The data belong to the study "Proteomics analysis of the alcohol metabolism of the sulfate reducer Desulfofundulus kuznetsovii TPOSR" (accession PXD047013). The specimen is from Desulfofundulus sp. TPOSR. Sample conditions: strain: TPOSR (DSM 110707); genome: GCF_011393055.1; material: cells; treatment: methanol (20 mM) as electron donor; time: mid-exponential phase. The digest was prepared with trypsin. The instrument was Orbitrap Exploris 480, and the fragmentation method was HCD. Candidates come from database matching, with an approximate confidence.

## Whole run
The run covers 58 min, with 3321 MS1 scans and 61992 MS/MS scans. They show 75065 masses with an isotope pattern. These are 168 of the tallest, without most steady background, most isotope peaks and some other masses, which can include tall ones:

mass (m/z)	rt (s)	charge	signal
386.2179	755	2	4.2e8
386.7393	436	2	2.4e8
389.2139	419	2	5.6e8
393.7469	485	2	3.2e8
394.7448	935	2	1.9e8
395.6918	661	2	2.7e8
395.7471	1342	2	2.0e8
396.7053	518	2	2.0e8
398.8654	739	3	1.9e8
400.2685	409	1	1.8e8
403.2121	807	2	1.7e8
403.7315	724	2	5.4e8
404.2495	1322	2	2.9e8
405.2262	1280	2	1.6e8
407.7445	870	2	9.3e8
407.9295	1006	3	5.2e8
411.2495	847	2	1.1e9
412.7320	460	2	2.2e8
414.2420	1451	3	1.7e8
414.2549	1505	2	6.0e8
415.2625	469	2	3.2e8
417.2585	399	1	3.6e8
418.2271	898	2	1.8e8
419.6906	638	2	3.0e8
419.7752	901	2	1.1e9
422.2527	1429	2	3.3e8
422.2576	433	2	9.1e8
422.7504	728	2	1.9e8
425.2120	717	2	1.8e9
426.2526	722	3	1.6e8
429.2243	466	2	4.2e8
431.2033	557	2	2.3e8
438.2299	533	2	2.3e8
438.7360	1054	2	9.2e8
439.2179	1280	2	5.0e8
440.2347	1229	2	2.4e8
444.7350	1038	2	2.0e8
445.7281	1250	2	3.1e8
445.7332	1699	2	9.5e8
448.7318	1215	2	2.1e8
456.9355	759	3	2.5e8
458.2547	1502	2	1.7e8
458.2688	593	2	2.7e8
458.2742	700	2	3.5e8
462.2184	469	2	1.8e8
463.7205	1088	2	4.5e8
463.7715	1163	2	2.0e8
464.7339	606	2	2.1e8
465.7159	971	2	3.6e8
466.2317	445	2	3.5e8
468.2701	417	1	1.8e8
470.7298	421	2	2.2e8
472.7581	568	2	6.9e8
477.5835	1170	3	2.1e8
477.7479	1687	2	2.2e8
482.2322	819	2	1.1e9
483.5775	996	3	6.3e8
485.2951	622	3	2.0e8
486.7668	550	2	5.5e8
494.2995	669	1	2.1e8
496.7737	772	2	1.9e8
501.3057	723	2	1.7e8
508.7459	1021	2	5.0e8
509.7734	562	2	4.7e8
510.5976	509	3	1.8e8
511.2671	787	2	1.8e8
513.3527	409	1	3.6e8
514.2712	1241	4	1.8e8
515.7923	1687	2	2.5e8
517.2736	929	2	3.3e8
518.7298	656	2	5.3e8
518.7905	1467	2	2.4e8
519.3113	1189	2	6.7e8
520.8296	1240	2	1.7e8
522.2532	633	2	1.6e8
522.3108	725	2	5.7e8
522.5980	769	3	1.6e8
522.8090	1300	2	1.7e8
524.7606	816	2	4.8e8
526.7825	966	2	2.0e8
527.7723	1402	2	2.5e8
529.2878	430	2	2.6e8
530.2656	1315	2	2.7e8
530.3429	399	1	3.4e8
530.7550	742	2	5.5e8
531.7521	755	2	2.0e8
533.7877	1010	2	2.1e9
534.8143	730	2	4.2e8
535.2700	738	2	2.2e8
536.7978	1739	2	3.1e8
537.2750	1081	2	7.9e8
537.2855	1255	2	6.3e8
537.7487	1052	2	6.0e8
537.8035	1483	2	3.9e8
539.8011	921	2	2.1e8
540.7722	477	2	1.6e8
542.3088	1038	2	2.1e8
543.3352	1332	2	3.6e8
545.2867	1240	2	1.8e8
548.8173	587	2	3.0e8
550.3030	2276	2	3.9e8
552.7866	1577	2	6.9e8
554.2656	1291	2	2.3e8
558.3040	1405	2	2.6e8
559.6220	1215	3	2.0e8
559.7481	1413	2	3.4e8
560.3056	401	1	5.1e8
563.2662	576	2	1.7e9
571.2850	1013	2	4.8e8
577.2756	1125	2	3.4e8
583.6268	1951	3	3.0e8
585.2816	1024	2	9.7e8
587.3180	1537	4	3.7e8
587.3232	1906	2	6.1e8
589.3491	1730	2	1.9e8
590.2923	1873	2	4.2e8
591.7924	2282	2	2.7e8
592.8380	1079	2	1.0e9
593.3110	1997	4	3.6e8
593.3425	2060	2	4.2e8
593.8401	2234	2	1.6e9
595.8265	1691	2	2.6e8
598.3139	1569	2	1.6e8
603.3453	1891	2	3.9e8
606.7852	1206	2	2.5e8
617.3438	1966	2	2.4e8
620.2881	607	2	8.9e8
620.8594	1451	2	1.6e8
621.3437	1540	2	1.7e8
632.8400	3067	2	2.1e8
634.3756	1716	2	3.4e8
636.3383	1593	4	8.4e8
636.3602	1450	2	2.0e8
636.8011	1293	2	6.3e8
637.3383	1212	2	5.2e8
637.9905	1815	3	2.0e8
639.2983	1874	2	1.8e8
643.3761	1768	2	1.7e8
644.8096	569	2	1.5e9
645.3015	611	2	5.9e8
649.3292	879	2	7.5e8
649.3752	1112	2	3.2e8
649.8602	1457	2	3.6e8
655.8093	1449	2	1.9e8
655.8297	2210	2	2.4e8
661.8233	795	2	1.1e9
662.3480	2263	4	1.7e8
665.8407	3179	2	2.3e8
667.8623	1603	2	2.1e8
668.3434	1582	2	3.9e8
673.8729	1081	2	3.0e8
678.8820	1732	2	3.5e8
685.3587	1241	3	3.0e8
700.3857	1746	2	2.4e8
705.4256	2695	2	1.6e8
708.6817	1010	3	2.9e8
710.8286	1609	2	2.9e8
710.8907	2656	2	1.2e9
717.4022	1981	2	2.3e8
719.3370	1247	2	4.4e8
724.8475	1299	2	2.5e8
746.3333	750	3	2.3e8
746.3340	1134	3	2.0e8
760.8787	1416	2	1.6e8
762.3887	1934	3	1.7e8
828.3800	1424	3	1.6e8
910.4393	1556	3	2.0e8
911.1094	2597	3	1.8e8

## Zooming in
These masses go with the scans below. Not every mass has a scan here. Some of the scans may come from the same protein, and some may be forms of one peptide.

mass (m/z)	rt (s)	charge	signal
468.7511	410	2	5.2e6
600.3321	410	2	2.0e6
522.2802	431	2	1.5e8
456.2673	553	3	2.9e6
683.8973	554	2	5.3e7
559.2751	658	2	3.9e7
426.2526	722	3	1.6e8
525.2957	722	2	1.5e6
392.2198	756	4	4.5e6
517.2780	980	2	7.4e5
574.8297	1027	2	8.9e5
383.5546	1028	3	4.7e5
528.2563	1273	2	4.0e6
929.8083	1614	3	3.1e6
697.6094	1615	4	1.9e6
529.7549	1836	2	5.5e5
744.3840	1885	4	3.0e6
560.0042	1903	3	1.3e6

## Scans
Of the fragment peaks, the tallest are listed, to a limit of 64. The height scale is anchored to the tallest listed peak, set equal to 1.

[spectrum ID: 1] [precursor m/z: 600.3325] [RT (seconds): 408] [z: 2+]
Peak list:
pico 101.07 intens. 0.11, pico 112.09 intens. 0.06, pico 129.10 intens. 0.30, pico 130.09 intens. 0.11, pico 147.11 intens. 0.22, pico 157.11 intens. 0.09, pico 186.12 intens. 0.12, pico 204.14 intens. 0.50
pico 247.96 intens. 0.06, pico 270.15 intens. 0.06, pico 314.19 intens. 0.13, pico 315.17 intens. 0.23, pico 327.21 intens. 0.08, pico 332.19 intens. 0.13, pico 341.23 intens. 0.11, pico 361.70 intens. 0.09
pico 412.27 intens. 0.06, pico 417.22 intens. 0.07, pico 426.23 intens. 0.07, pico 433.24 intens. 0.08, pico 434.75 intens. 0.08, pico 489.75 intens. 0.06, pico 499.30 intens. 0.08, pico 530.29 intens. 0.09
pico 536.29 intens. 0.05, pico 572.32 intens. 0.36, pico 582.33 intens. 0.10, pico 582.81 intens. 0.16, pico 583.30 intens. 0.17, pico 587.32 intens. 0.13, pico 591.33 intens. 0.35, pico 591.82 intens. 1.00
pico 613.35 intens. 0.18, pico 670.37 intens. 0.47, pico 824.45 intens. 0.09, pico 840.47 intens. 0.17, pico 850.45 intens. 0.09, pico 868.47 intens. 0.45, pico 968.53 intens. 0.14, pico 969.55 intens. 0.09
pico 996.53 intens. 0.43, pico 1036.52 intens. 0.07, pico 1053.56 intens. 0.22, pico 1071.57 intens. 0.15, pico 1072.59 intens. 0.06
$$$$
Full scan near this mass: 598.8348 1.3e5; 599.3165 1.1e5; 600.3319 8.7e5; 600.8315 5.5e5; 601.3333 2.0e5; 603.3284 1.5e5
Fragment assignments: y1 (147.11) | y2 (204.14) | y3 (332.19) | y4 (433.24) | y5 (530.29) | y6 (587.32) | b3 (341.23) | b4 (412.27) | b5 (499.30) | b6 (613.35) | b7 (670.37) | b9 (868.47) | b9++ (434.75) | b10 (996.53) | b11 (1053.56) | y1-H2O (129.10) | y1-NH3 (130.09) | y2-H2O (186.12) | y3-H2O (314.19) | y3-NH3 (315.17) | b9-H2O (850.45) | b9-NH3++ (426.23) | b10-H2O++ (489.75) | b11-NH3 (1036.52) | a9 (840.47) | a10 (968.53) | p-H2O++ (591.33) | p-NH3++ (591.82) | imm Q (101.07) | imm R-NH3 (112.09)
Candidates:
- RLAASNGPTQGK (0.99)
From: Quinone-modifying oxidoreductase subunit QmoA (SAMN02745219_03059, A0A1M6L541, Desulfofundulus thermosubterraneus)

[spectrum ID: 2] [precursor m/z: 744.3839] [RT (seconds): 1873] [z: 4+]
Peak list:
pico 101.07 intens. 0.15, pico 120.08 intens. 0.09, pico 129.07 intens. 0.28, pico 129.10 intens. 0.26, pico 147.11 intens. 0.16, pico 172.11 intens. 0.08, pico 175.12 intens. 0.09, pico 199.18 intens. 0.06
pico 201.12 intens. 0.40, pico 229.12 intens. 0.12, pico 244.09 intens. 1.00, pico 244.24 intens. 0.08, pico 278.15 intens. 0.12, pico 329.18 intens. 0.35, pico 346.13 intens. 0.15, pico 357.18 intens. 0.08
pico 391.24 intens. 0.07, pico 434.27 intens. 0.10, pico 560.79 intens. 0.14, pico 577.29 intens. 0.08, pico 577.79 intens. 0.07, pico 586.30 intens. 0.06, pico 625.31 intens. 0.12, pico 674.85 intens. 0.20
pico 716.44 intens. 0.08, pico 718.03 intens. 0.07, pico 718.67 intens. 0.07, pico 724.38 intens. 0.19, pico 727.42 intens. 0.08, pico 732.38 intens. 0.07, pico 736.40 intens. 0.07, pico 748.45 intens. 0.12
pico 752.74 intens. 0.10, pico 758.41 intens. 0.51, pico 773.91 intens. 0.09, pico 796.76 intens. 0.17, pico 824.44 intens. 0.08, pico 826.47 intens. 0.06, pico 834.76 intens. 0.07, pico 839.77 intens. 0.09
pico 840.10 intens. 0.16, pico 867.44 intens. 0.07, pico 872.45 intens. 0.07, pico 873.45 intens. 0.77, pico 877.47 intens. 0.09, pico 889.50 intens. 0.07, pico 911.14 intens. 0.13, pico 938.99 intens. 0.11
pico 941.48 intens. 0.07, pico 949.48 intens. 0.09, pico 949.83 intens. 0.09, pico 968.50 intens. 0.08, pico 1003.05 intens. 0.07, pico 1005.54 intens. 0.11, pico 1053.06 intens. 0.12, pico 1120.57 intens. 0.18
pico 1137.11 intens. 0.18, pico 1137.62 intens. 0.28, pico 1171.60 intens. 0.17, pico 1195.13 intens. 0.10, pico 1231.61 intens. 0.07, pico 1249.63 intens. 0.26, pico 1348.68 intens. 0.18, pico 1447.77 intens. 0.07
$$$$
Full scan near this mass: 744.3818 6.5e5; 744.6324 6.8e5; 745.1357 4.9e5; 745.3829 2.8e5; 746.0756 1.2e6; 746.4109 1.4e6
Fragment assignments: y1 (147.11) | y2 (278.15) | y3 (391.24) | y6 (748.45) | y7 (877.47) | y8 (1005.54) | y9 (1120.57) | y9++ (560.79) | y10++ (625.31) | y11 (1348.68) | y11++ (674.85) | y12 (1447.77) | y12++ (724.38) | y13++ (773.91) | y14++ (824.44) | y18++ (1053.06) | y20++ (1137.11) | y20+++ (758.41) | y21+++ (796.76) | y22+++ (839.77) | y23+++ (873.45) | y24+++ (911.14) | y25+++ (949.48) | y26+++ (968.50) | b2 (129.07) | b3 (244.09) | b4 (357.18) | y1-H2O (129.10) | y10-H2O (1231.61) | y15-NH3++ (872.45) | a2 (101.07) | a4 (329.18) | int(TV) (201.12) | int(DI) (229.12) | int(TED) (346.13) | y22+++ isotope (840.10)
Candidates:
- AGDITEDPATKDLTVVVEDQETQKLMK (0.99)
From: Quinone-modifying oxidoreductase subunit QmoA (SAMN02745219_03059, A0A1M6L541, Desulfofundulus thermosubterraneus)

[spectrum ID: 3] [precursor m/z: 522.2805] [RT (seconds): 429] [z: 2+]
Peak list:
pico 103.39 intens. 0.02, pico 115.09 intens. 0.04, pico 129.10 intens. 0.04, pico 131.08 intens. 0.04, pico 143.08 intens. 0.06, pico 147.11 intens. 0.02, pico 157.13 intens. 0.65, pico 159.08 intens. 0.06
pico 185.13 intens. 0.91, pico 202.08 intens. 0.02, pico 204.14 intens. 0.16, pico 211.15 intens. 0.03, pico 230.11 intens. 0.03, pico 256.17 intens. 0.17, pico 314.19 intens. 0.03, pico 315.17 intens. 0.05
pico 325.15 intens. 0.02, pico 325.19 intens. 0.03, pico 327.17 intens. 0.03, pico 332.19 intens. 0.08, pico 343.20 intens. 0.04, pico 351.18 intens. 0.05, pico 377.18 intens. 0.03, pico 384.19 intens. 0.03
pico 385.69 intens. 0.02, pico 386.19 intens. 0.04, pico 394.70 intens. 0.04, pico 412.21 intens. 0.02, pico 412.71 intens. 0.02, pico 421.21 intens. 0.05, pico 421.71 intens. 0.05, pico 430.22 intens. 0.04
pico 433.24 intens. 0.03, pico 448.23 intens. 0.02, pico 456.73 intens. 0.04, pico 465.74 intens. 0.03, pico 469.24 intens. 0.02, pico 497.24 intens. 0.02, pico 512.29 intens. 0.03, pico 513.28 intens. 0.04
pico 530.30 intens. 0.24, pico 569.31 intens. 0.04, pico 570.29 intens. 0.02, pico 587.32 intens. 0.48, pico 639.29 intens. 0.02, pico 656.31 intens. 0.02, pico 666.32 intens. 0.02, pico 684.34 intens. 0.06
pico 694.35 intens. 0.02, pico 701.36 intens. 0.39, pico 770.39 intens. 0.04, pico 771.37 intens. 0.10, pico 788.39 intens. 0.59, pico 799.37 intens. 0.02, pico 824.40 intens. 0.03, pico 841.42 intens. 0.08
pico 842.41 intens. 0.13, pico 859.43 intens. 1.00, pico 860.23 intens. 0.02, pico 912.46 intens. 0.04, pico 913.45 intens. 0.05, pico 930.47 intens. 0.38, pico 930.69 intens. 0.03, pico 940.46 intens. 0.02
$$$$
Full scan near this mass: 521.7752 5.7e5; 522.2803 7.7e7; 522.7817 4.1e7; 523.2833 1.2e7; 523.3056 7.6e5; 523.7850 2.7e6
Relative to scan 1, this peptide measures about 156.10 Da lighter. Shared peaks include scan 1's y1, y2, y3, y4, y5 and y6. Shifted by that mass: scan 1's b3 to 185.13 (b2 here), b4 to 256.17 (b3 here), b5 to 343.20 (b4 here).
Fragment assignments: y1 (147.11) | y2 (204.14) | y3 (332.19) | y4 (433.24) | y5 (530.30) | y6 (587.32) | y7 (701.36) | y7++ (351.18) | y8 (788.39) | y8++ (394.70) | y9 (859.43) | y9++ (430.22) | y10 (930.47) | y10++ (465.74) | b2 (185.13) | b3 (256.17) | b4 (343.20) | y1-H2O (129.10) | y3-H2O (314.19) | y3-NH3 (315.17) | y5-H2O (512.29) | y6-H2O (569.31) | y6-NH3 (570.29) | y7-NH3 (684.34) | y8-H2O (770.39) | y8-NH3 (771.37) | y8-H2O++ (385.69) | y9-H2O (841.42) | y9-NH3 (842.41) | y9-H2O++ (421.21) | y10-H2O (912.46) | y10-NH3 (913.45) | y10-H2O++ (456.73) | b4-H2O (325.19) | b6-NH3 (497.24) | b8-H2O (694.35) | a2 (157.13) | p-H2O++ (513.28) | int(AA-CO) (115.09) | int(AS-CO) (131.08) | int(AA) (143.08) | int(AS) (159.08) | int(SN) (202.08) | int(TQ) (230.11) | int(PTQ) (327.17) | int(GPTQ) (384.19)
Candidates:
- LAASNGPTQGK (0.99)
From: Quinone-modifying oxidoreductase subunit QmoA (SAMN02745219_03059, A0A1M6L541, Desulfofundulus thermosubterraneus)

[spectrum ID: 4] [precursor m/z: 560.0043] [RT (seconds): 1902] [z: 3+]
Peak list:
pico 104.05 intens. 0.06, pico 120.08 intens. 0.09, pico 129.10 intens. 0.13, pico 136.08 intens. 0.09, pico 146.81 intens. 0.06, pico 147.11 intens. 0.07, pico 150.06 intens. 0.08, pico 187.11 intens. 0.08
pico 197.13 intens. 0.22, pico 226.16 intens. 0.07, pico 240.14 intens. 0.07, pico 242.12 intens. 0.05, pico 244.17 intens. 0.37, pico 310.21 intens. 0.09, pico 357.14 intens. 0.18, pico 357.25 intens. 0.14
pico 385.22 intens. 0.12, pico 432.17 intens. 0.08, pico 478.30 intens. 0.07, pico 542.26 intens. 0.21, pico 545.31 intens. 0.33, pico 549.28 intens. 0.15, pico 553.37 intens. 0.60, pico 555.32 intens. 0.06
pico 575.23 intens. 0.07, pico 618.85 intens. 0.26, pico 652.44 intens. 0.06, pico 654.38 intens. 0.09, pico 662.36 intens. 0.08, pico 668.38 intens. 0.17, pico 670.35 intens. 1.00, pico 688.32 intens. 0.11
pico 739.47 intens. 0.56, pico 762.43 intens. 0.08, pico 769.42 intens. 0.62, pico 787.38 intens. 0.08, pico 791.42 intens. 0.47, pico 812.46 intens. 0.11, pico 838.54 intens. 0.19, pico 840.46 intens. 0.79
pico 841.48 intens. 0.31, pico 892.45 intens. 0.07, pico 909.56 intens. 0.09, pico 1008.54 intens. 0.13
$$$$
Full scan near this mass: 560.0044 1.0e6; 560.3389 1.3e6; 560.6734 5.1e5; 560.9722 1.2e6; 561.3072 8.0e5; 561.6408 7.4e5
Fragment assignments: y1 (147.11) | y2 (244.17) | y3 (357.25) | y5 (553.37) | y6 (652.44) | y7 (739.47) | y8 (838.54) | b3 (385.22) | b5 (555.32) | b6 (670.35) | b7 (769.42) | b8 (840.46) | y1-H2O (129.10) | y2-H2O (226.16) | b2-NH3++ (120.08) | b10-H2O (1008.54) | a8 (812.46) | int(VS) (187.11) | int(VP) (197.13) | int(PVL) (310.21)
Candidates:
- RVEIGDVAVSVPVLPK (0.99)
From: DUF3786 domain-containing protein (SAMN02745219_03175, A0A1M6LKP3, Desulfofundulus thermosubterraneus)

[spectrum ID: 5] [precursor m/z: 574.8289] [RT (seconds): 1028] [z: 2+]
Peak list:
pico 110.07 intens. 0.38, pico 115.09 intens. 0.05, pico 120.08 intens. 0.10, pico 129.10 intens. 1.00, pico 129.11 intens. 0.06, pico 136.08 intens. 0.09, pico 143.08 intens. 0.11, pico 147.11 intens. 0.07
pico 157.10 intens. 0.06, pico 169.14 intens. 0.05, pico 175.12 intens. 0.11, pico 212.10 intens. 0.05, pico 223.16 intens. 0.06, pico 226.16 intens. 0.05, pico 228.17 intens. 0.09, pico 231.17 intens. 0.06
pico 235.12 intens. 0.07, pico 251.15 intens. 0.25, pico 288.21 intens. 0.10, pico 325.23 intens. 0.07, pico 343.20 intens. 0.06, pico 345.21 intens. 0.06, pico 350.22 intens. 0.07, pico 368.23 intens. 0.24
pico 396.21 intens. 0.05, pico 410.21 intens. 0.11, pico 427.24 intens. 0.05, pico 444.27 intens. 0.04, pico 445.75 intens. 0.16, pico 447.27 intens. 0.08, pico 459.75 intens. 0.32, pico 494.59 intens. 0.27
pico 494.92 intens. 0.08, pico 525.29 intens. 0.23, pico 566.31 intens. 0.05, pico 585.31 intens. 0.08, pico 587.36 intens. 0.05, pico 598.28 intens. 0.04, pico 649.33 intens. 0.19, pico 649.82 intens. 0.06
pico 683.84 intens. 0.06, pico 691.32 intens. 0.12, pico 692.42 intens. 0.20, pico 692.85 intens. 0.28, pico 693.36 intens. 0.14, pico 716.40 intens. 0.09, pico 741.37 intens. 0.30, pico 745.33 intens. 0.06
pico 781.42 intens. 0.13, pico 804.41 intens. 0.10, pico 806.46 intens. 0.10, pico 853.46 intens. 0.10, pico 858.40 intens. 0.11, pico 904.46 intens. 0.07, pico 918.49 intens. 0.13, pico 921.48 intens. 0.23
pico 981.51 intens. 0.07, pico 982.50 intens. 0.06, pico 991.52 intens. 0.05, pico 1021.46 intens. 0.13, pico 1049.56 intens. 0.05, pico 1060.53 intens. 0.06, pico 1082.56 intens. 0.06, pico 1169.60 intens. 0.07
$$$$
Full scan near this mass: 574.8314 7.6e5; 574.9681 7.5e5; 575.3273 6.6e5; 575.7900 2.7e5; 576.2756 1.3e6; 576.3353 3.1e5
Fragment assignments: y2 (231.17) | y3 (368.23) | y6 (692.42) | y7 (806.46) | y8 (921.48) | y9 (1049.56) | y9++ (525.29) | b2 (228.17) | b3 (343.20) | b7 (781.42) | b8 (918.49) | b8++ (459.75) | y3-H2O (350.22) | y8-NH3 (904.46) | p-NH3++ (566.31) | imm H (110.07)
Candidates:
- VKDNPNIHLV (0.99)
From: Quinone-modifying oxidoreductase subunit QmoA (SAMN02745219_03059, A0A1M6L541, Desulfofundulus thermosubterraneus)

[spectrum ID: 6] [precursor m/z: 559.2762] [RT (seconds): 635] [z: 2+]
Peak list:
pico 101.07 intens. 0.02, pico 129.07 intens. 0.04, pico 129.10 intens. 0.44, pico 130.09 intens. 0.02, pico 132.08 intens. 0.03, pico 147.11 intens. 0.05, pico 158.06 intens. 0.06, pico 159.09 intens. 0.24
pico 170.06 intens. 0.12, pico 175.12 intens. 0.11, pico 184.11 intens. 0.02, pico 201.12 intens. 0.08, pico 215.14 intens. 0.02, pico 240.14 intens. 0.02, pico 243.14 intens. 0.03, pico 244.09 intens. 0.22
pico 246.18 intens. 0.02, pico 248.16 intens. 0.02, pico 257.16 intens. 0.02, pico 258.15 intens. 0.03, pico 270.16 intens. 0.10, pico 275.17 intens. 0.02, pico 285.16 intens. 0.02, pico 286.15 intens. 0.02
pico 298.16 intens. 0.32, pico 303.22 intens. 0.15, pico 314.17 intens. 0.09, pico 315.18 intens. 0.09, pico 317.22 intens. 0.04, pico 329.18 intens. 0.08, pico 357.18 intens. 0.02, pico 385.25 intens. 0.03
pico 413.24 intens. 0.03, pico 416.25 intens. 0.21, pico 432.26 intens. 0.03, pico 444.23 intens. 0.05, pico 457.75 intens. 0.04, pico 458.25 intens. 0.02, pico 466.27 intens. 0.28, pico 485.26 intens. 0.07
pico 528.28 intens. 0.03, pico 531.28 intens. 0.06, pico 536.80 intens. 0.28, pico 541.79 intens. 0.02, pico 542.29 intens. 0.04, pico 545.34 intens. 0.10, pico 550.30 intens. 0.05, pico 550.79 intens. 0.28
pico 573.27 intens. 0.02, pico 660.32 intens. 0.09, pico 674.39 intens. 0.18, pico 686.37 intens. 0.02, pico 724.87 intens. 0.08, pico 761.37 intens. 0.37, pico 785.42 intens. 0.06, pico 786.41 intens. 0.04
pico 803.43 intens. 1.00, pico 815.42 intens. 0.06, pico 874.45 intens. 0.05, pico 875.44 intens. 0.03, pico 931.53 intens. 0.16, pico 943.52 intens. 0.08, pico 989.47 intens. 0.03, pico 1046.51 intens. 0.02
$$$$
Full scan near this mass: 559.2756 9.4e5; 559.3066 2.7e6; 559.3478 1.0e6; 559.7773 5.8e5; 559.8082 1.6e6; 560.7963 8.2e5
Relative to scan 2, the neutral mass is about 1856.97 Da lighter. The peaks in common include that scan's b2, b3, b4 and y1.
Fragment assignments: y1 (147.11) | y2 (248.16) | y4 (416.25) | y5 (531.28) | y6 (660.32) | y7 (761.37) | y8 (874.45) | y10 (1046.51) | b2 (129.07) | b3 (244.09) | b4 (357.18) | y1-H2O (129.10) | y1-NH3 (130.09) | a2 (101.07) | a4 (329.18)
Candidates:
- AGDITEDPATK (0.99)
From: Quinone-modifying oxidoreductase subunit QmoA (SAMN02745219_03059, A0A1M6L541, Desulfofundulus thermosubterraneus)

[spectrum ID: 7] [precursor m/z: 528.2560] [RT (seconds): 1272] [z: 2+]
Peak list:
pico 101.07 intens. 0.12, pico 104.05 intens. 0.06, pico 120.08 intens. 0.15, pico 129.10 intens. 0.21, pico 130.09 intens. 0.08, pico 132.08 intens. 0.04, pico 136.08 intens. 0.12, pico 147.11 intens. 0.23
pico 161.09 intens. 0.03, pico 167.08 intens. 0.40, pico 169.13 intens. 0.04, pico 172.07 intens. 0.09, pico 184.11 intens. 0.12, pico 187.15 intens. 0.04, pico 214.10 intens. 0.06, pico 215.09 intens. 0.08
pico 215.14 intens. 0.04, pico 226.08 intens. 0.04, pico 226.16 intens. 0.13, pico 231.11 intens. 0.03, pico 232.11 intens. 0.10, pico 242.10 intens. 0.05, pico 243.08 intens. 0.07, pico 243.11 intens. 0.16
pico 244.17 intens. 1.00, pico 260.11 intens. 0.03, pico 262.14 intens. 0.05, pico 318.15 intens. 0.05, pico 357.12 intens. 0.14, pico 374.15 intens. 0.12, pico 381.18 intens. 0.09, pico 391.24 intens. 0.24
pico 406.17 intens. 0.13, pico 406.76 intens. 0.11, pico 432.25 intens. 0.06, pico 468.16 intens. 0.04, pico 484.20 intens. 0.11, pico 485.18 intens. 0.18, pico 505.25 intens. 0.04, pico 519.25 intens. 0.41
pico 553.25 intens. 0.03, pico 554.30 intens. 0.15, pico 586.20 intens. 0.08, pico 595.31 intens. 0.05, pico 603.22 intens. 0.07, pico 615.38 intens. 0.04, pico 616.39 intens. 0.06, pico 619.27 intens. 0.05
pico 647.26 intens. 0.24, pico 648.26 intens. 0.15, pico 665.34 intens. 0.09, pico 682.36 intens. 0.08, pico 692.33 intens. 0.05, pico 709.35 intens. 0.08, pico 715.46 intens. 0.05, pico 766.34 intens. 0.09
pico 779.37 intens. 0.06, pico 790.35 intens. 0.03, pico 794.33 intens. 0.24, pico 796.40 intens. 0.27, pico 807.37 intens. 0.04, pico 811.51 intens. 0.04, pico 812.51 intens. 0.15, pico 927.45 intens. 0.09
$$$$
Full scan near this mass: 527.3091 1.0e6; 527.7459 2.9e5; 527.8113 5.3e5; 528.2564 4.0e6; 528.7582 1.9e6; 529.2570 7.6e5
Fragment assignments: y1 (147.11) | y2 (244.17) | y3 (391.24) | y4 (554.30) | y5 (682.36) | y6 (796.40) | y7 (927.45) | b2 (260.11) | b3 (374.15) | y1-H2O (129.10) | y1-NH3 (130.09) | y2-H2O (226.16) | y5-NH3 (665.34) | y6-NH3 (779.37) | b2-H2O (242.10) | b2-NH3 (243.08) | b3-NH3 (357.12) | b4-H2O (484.20) | b4-NH3 (485.18) | b5-H2O (647.26) | b6-H2O (794.33) | a1 (101.07) | a2 (232.11) | p-H2O++ (519.25) | int(NQ) (243.11) | int(NQY) (406.17) | int(NQYF) (553.25) | imm M (104.05) | imm F (120.08) | imm Y (136.08)
Candidates:
- QMNQYFPK (0.99)
From: Quinone-modifying oxidoreductase subunit QmoA (SAMN02745219_03059, A0A1M6L541, Desulfofundulus thermosubterraneus)

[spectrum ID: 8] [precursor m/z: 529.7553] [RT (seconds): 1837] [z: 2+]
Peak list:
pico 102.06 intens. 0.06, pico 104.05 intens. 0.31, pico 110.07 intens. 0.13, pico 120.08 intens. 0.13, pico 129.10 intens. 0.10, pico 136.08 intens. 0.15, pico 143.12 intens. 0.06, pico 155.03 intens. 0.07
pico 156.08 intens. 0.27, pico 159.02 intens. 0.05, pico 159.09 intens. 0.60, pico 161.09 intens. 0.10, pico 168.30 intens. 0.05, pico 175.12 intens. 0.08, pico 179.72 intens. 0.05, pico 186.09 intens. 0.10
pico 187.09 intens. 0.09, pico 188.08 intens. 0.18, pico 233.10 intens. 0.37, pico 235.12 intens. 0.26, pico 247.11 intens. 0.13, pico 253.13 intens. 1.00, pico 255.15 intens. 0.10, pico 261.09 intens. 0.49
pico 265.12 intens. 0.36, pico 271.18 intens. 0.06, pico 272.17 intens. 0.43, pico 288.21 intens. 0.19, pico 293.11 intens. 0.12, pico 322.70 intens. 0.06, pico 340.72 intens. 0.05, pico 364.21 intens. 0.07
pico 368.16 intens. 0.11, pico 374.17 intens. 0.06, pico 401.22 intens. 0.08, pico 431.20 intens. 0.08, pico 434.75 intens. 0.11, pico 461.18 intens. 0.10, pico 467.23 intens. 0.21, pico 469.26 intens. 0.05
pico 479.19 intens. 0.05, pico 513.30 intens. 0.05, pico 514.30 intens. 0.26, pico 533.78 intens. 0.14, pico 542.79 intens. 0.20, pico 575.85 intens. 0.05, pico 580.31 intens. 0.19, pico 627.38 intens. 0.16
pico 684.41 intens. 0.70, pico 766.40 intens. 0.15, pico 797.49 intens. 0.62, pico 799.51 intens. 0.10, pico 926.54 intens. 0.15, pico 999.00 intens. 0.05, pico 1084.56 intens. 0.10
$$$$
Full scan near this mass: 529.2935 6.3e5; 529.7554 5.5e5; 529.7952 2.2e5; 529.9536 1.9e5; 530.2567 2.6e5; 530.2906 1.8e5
Fragment assignments: y1 (156.08) | y2 (253.13) | y3 (368.16) | y4 (467.23) | y5 (580.31) | y6 (766.40) | b2 (293.11) | b3 (479.19) | y2-H2O (235.12) | b3-H2O (461.18) | a1 (102.06) | a2 (265.12) | imm H (110.07) | imm Y (136.08) | imm W (159.09)
Candidates:
- EYWIVDPH (0.99)
From: Uma2 family endonuclease (GFC01_02595, A0A6N7INJ3, Desulfofundulus thermobenzoicus)

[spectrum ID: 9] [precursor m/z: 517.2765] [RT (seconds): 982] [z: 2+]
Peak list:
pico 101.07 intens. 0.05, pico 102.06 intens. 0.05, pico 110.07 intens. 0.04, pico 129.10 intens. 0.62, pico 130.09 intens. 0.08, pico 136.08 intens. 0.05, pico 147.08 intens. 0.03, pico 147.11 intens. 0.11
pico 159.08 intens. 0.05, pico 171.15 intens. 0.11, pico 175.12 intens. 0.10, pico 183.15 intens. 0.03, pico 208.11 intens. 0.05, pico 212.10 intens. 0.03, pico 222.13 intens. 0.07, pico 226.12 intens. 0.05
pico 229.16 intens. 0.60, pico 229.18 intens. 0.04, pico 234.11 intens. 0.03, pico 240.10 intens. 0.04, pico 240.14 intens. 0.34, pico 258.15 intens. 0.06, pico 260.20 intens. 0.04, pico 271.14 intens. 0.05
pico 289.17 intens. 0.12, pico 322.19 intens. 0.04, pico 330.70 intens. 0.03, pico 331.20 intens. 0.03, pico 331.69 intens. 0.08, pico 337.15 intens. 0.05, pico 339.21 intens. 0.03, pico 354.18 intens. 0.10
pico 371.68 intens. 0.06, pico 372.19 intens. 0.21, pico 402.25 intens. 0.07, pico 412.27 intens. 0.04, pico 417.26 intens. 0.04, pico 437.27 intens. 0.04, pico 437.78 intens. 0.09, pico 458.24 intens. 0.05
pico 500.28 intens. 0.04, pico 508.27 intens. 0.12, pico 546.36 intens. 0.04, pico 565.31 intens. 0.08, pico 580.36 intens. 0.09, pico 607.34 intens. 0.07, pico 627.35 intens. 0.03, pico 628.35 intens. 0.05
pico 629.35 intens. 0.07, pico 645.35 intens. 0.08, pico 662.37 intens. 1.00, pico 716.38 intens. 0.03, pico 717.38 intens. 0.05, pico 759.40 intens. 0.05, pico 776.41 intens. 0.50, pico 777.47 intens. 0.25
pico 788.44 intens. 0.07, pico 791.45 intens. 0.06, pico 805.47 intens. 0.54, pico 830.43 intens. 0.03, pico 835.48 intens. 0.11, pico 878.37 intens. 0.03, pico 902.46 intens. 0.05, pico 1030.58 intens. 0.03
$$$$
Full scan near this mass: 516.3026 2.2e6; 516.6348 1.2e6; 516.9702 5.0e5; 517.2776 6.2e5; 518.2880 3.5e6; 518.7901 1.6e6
Fragment assignments: y1 (175.12) | y3 (289.17) | y4 (402.25) | y5 (565.31) | y6 (662.37) | y6++ (331.69) | y7 (776.41) | b2 (258.15) | b3 (372.19) | b2-H2O (240.14) | b3-H2O (354.18) | b4-H2O++ (226.12) | a1 (102.06) | p-H2O++ (508.27) | imm Y (136.08)
Candidates:
- EKNPYLGGR (0.99)
From: Quinone-modifying oxidoreductase subunit QmoA (SAMN02745219_03059, A0A1M6L541, Desulfofundulus thermosubterraneus)

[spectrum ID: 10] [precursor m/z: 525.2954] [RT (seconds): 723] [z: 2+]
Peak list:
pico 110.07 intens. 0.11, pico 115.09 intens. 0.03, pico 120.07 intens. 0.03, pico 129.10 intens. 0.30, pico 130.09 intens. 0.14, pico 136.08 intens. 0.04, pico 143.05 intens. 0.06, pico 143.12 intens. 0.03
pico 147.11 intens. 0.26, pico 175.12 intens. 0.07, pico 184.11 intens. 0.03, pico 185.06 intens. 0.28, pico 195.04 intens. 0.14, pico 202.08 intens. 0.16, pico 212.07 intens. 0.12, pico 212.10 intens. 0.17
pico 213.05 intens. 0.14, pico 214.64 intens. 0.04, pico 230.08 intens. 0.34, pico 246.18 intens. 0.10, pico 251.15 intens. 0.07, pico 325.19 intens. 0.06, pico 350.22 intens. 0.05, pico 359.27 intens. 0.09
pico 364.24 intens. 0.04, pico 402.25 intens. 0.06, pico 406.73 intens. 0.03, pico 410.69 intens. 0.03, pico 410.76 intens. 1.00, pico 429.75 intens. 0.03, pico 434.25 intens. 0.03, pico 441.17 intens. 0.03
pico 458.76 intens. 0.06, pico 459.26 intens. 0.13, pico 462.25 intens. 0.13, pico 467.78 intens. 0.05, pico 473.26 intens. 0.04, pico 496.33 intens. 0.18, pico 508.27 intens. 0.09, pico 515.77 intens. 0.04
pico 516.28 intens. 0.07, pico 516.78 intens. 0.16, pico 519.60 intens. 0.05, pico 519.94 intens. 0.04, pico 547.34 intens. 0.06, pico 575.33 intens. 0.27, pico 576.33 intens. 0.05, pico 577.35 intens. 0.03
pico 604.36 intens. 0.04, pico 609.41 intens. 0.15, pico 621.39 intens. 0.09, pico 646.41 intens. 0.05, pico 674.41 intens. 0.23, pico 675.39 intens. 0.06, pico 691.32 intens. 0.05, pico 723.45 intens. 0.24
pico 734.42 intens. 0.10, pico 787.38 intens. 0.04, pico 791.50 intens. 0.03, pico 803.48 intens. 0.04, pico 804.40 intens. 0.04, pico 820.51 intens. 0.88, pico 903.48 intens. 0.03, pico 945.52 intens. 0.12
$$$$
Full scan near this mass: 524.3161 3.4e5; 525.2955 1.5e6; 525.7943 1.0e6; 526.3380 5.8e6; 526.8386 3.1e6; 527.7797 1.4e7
Fragment assignments: y1 (147.11) | y2 (246.18) | y3 (359.27) | y4 (496.33) | y5 (609.41) | y6 (723.45) | y7 (820.51) | y7++ (410.76) | y8++ (467.78) | b2 (230.08) | b6 (691.32) | b7 (804.40) | b8 (903.48) | y1-H2O (129.10) | y1-NH3 (130.09) | y7-NH3 (803.48) | y7-NH3++ (402.25) | y8-NH3++ (459.26) | b2-H2O (212.07) | b2-NH3 (213.05) | b7-NH3 (787.38) | a2 (202.08) | p-NH3++ (516.78) | int(NP-CO) (184.11) | int(NP) (212.10) | int(IH) (251.15) | int(PNI) (325.19) | int(HLV) (350.22) | int(IHL) (364.24) | int(PNIH) (462.25) | int(PNIHL) (575.33) | int(PNIHLV) (674.41) | imm H (110.07)
Candidates:
- DNPNIHLVK (0.99)
From: Quinone-modifying oxidoreductase subunit QmoA (SAMN02745219_03059, A0A1M6L541, Desulfofundulus thermosubterraneus)

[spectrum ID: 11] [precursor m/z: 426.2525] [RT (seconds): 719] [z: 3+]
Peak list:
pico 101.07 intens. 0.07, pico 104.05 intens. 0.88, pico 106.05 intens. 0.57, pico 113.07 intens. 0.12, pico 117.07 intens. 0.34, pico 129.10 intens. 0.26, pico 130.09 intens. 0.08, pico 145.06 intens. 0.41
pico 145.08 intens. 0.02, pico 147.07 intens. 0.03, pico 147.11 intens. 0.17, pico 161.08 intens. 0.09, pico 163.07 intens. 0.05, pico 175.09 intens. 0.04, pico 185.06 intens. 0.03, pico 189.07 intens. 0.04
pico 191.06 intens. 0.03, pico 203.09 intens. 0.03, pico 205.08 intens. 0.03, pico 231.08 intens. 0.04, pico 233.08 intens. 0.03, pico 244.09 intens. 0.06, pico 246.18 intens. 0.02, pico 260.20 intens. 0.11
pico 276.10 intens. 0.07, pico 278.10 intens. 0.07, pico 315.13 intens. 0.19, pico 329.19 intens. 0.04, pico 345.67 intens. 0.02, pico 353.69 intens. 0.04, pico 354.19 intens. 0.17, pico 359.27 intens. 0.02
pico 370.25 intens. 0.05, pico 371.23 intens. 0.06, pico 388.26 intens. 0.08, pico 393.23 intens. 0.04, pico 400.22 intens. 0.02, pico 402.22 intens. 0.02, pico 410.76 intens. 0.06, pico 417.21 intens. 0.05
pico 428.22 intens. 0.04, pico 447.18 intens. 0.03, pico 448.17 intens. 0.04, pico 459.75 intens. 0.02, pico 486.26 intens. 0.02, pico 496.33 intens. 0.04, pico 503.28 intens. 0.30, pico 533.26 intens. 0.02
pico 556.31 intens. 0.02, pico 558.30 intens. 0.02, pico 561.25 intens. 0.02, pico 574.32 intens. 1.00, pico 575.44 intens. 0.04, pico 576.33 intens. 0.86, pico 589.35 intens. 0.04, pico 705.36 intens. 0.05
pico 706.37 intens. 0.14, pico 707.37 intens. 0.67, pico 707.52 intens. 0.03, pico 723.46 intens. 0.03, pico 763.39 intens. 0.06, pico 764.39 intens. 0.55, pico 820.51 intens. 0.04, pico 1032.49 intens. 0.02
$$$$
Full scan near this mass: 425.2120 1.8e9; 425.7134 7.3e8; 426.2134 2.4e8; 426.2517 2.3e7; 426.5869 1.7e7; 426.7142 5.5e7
Compared with scan 5, the neutral mass is about 128.09 Da heavier. The peaks in common include that scan's b8++. Shifted by that mass, divided by the ion's charge: that scan's y2 to 359.27 (y3 here), y3 to 496.33 (y4 here), y6 to 820.51 (y7 here), y9++ to 589.35 (y10++ here).
Fragment assignments: y1 (147.11) | y2 (246.18) | y3 (359.27) | y4 (496.33) | y6 (723.46) | y7 (820.51) | y7++ (410.76) | y10++ (589.35) | y10+++ (393.23) | b8++ (459.75) | y1-H2O (129.10) | y1-NH3 (130.09) | b7-NH3 (764.39)
Candidates:
- VKDNPNIHLVK (0.90)
From: Quinone-modifying oxidoreductase subunit QmoA (SAMN02745219_03059, A0A1M6L541, Desulfofundulus thermosubterraneus)
Probable co-eluting peptide: SGMADQIK/2 at m/z 425.21, with b2 (145.06) | y2 (260.20) | b3 (276.10) | y3 (388.26) | y4 (503.28) | y5 (574.32) | y6 (705.36)

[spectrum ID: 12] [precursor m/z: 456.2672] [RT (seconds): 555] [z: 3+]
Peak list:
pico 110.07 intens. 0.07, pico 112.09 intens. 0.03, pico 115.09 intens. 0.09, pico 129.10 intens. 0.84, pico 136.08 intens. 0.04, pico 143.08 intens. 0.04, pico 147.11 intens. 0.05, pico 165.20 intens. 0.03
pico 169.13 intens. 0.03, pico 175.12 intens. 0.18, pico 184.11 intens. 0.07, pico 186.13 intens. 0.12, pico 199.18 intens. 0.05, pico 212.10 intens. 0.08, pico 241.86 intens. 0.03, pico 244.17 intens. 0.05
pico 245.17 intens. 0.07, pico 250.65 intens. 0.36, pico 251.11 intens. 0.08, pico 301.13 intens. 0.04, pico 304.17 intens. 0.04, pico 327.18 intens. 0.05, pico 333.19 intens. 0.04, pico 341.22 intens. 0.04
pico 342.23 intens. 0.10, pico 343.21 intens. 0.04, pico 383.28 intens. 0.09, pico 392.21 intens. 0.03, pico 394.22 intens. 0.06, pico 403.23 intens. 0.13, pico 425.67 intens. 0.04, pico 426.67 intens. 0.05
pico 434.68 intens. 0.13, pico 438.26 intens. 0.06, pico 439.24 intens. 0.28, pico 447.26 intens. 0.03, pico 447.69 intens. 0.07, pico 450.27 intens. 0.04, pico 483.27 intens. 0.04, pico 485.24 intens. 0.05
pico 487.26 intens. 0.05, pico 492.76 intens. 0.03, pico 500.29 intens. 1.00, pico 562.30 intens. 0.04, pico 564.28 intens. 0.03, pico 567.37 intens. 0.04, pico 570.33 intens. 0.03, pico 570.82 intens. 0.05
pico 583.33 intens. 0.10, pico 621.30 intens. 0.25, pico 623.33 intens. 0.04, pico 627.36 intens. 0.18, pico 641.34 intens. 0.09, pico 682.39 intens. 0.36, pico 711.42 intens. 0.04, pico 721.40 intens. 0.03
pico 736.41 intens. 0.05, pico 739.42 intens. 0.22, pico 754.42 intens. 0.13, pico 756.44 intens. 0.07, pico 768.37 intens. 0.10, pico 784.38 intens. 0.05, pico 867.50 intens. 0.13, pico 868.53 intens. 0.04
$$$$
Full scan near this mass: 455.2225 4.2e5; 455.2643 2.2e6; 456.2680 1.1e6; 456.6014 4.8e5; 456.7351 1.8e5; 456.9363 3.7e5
Fragment assignments: y1 (175.12) | y2 (304.17) | y3 (403.23) | y4 (500.29) | y4++ (250.65) | y6++ (343.21) | y9++ (492.76) | y10++ (570.82) | y11++ (627.36) | b3 (383.28) | b5 (567.37) | b6 (682.39) | b7 (739.42) | b8 (867.50) | y4-NH3 (483.27) | y7-NH3++ (392.21) | y10-NH3++ (562.30) | b6-NH3++ (333.19) | b7-H2O (721.40) | a2 (199.18) | a7 (711.42) | p-H2O+++ (450.27) | int(GK) (186.13) | int(PSDGK) (485.24) | imm R-NH3 (112.09)
Candidates:
- ILRPSDGKPVER (0.99)
From: Quinone-modifying oxidoreductase subunit QmoA (SAMN02745219_03059, A0A1M6L541, Desulfofundulus thermosubterraneus)

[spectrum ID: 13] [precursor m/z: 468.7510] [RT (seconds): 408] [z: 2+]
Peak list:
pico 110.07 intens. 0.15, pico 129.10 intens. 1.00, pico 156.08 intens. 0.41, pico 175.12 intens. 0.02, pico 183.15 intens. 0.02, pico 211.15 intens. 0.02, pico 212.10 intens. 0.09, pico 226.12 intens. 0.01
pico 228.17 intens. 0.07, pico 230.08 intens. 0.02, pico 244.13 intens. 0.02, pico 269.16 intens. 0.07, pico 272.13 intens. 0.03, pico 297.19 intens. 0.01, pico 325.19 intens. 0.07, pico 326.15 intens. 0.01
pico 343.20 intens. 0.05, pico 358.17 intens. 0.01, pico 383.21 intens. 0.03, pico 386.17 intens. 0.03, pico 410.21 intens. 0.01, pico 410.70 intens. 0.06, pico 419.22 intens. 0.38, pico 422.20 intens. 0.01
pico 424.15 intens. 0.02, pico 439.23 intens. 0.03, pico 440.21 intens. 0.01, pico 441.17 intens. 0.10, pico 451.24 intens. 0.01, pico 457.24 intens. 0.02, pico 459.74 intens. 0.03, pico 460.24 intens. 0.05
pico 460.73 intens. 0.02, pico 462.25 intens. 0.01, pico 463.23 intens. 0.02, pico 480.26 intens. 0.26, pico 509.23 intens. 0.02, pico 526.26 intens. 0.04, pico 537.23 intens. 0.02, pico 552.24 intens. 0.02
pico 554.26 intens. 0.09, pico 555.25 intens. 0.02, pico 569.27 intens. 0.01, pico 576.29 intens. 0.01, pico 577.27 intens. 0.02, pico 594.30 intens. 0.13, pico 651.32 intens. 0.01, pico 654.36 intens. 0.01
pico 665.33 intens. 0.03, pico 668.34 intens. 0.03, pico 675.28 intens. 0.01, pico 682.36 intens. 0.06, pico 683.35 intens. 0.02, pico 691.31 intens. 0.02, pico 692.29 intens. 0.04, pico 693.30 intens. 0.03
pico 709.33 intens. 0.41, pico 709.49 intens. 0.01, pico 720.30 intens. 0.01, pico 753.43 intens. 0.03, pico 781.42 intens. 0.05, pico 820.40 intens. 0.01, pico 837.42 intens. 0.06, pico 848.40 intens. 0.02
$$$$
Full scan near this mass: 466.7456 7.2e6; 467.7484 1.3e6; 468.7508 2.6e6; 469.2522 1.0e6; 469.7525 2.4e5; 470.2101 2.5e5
Against scan 5, the neutral mass is about 212.16 Da lighter. Recurring here: that scan's b2, b3 and b7. Shifted by that mass: that scan's y3 to 156.08 (y1 here), y6 to 480.26 (y4 here), y7 to 594.30 (y5 here), y8 to 709.33 (y6 here), y9 to 837.42 (y7 here).
Fragment assignments: y1 (156.08) | y2 (269.16) | y3 (383.21) | y4 (480.26) | y5 (594.30) | y6 (709.33) | y7 (837.42) | y7++ (419.22) | b2 (228.17) | b3 (343.20) | b4 (457.24) | b6 (668.34) | b7 (781.42) | y4-H2O (462.25) | y4-NH3 (463.23) | y5-NH3 (577.27) | y7-NH3 (820.40) | y7-H2O++ (410.21) | y7-NH3++ (410.70) | b2-NH3 (211.15) | b3-H2O (325.19) | b4-H2O (439.23) | b4-NH3 (440.21) | a7 (753.43) | p-NH3++ (460.24) | int(NP) (212.10) | int(DN) (230.08) | int(KD) (244.13) | int(KDN) (358.17) | int(DNPN) (441.17) | imm H (110.07)
Candidates:
- VKDNPNIH (0.99)
From: Quinone-modifying oxidoreductase subunit QmoA (SAMN02745219_03059, A0A1M6L541, Desulfofundulus thermosubterraneus)

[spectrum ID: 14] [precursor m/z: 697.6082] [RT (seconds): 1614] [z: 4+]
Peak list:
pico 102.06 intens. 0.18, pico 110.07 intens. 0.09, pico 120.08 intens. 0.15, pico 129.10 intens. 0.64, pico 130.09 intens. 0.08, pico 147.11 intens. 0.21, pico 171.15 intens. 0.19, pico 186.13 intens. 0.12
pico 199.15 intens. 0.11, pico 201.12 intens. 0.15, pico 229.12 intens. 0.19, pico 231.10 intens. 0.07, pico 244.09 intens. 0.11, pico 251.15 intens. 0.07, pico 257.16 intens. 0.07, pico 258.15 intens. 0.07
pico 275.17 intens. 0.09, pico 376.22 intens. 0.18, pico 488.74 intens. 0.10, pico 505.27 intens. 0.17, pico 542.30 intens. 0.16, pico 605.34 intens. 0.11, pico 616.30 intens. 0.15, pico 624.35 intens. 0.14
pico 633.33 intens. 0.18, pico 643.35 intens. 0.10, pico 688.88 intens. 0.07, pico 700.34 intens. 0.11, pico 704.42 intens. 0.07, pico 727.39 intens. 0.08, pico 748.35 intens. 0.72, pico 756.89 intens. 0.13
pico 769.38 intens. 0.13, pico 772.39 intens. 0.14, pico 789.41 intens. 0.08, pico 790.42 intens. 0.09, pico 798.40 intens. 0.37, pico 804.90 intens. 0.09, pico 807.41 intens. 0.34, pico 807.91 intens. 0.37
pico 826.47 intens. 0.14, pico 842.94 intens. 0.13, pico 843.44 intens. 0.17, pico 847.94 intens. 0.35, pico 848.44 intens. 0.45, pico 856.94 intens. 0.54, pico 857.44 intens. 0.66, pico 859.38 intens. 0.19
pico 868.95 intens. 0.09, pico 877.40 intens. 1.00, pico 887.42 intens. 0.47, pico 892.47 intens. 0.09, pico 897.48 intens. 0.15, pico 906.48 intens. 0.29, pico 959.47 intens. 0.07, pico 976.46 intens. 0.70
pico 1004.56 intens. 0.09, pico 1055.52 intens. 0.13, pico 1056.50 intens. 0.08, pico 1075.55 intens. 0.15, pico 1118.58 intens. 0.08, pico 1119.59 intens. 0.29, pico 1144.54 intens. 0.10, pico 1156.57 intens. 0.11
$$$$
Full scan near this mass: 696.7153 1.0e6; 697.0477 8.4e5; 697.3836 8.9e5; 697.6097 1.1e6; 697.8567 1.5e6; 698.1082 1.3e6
Fragment assignments: y1 (147.11) | y2 (275.17) | y3 (376.22) | y4 (505.27) | y5 (633.33) | y6 (748.35) | y7 (877.40) | y8 (976.46) | y8++ (488.74) | b2 (186.13) | b3 (257.16) | b6 (542.30) | b7 (643.35) | b8 (772.39) | b9 (887.42) | b11 (1055.52) | b14++ (700.34) | b15++ (756.89) | b16++ (807.41) | b17++ (856.94) | b18++ (906.48) | y1-H2O (129.10) | y1-NH3 (130.09) | y2-NH3 (258.15) | y5-NH3 (616.30) | y7-H2O (859.38) | y14-NH3++ (807.91) | b3-H2O++ (120.08) | b16-H2O++ (798.40) | b17-H2O++ (847.94) | b17-NH3++ (848.44) | b18-H2O++ (897.48) | int(VV-CO) (171.15) | int(VV) (199.15) | int(TV) (201.12) | int(DI) (229.12) | int(TE) (231.10) | int(DQ) (244.09) | imm E (102.06) | b17++ isotope (857.44)
Candidates:
- GKAGDITEDPATKDLTVVVEDQETQK (0.99)
From: Quinone-modifying oxidoreductase subunit QmoA (SAMN02745219_03059, A0A1M6L541, Desulfofundulus thermosubterraneus)

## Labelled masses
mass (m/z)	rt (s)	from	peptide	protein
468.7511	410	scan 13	VKDNPNIH	Quinone-modifying oxidoreductase subunit QmoA (A0A1M6L541)
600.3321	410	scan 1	RLAASNGPTQGK	Quinone-modifying oxidoreductase subunit QmoA (A0A1M6L541)
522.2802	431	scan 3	LAASNGPTQGK	Quinone-modifying oxidoreductase subunit QmoA (A0A1M6L541)
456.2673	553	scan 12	ILRPSDGKPVER	Quinone-modifying oxidoreductase subunit QmoA (A0A1M6L541)
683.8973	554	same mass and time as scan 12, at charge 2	ILRPSDGKPVER	Quinone-modifying oxidoreductase subunit QmoA (A0A1M6L541)
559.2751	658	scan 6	AGDITEDPATK	Quinone-modifying oxidoreductase subunit QmoA (A0A1M6L541)
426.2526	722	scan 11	VKDNPNIHLVK	Quinone-modifying oxidoreductase subunit QmoA (A0A1M6L541)
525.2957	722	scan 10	DNPNIHLVK	Quinone-modifying oxidoreductase subunit QmoA (A0A1M6L541)
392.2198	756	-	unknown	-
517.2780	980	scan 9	EKNPYLGGR	Quinone-modifying oxidoreductase subunit QmoA (A0A1M6L541)
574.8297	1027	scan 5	VKDNPNIHLV	Quinone-modifying oxidoreductase subunit QmoA (A0A1M6L541)
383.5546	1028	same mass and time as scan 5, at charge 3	VKDNPNIHLV	Quinone-modifying oxidoreductase subunit QmoA (A0A1M6L541)
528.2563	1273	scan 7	QMNQYFPK	Quinone-modifying oxidoreductase subunit QmoA (A0A1M6L541)
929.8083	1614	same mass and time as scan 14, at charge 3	GKAGDITEDPATKDLTVVVEDQETQK	Quinone-modifying oxidoreductase subunit QmoA (A0A1M6L541)
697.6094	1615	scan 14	GKAGDITEDPATKDLTVVVEDQETQK	Quinone-modifying oxidoreductase subunit QmoA (A0A1M6L541)
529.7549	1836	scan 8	EYWIVDPH	Uma2 family endonuclease (A0A6N7INJ3)
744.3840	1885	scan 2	AGDITEDPATKDLTVVVEDQETQKLMK	Quinone-modifying oxidoreductase subunit QmoA (A0A1M6L541)
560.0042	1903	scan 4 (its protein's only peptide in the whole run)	RVEIGDVAVSVPVLPK	DUF3786 domain-containing protein (A0A1M6LKP3) (rests on one peptide)

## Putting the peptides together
- Scans 1, 2, 3, 5, 6, 7, 9, 10, 11, 12, 13 and 14: 12 peptides of Quinone-modifying oxidoreductase subunit QmoA (SAMN02745219_03059, A0A1M6L541, Desulfofundulus thermosubterraneus). These scans cover residues 33-41, 44-51, 216-239 and 301-340 of its 413 residues.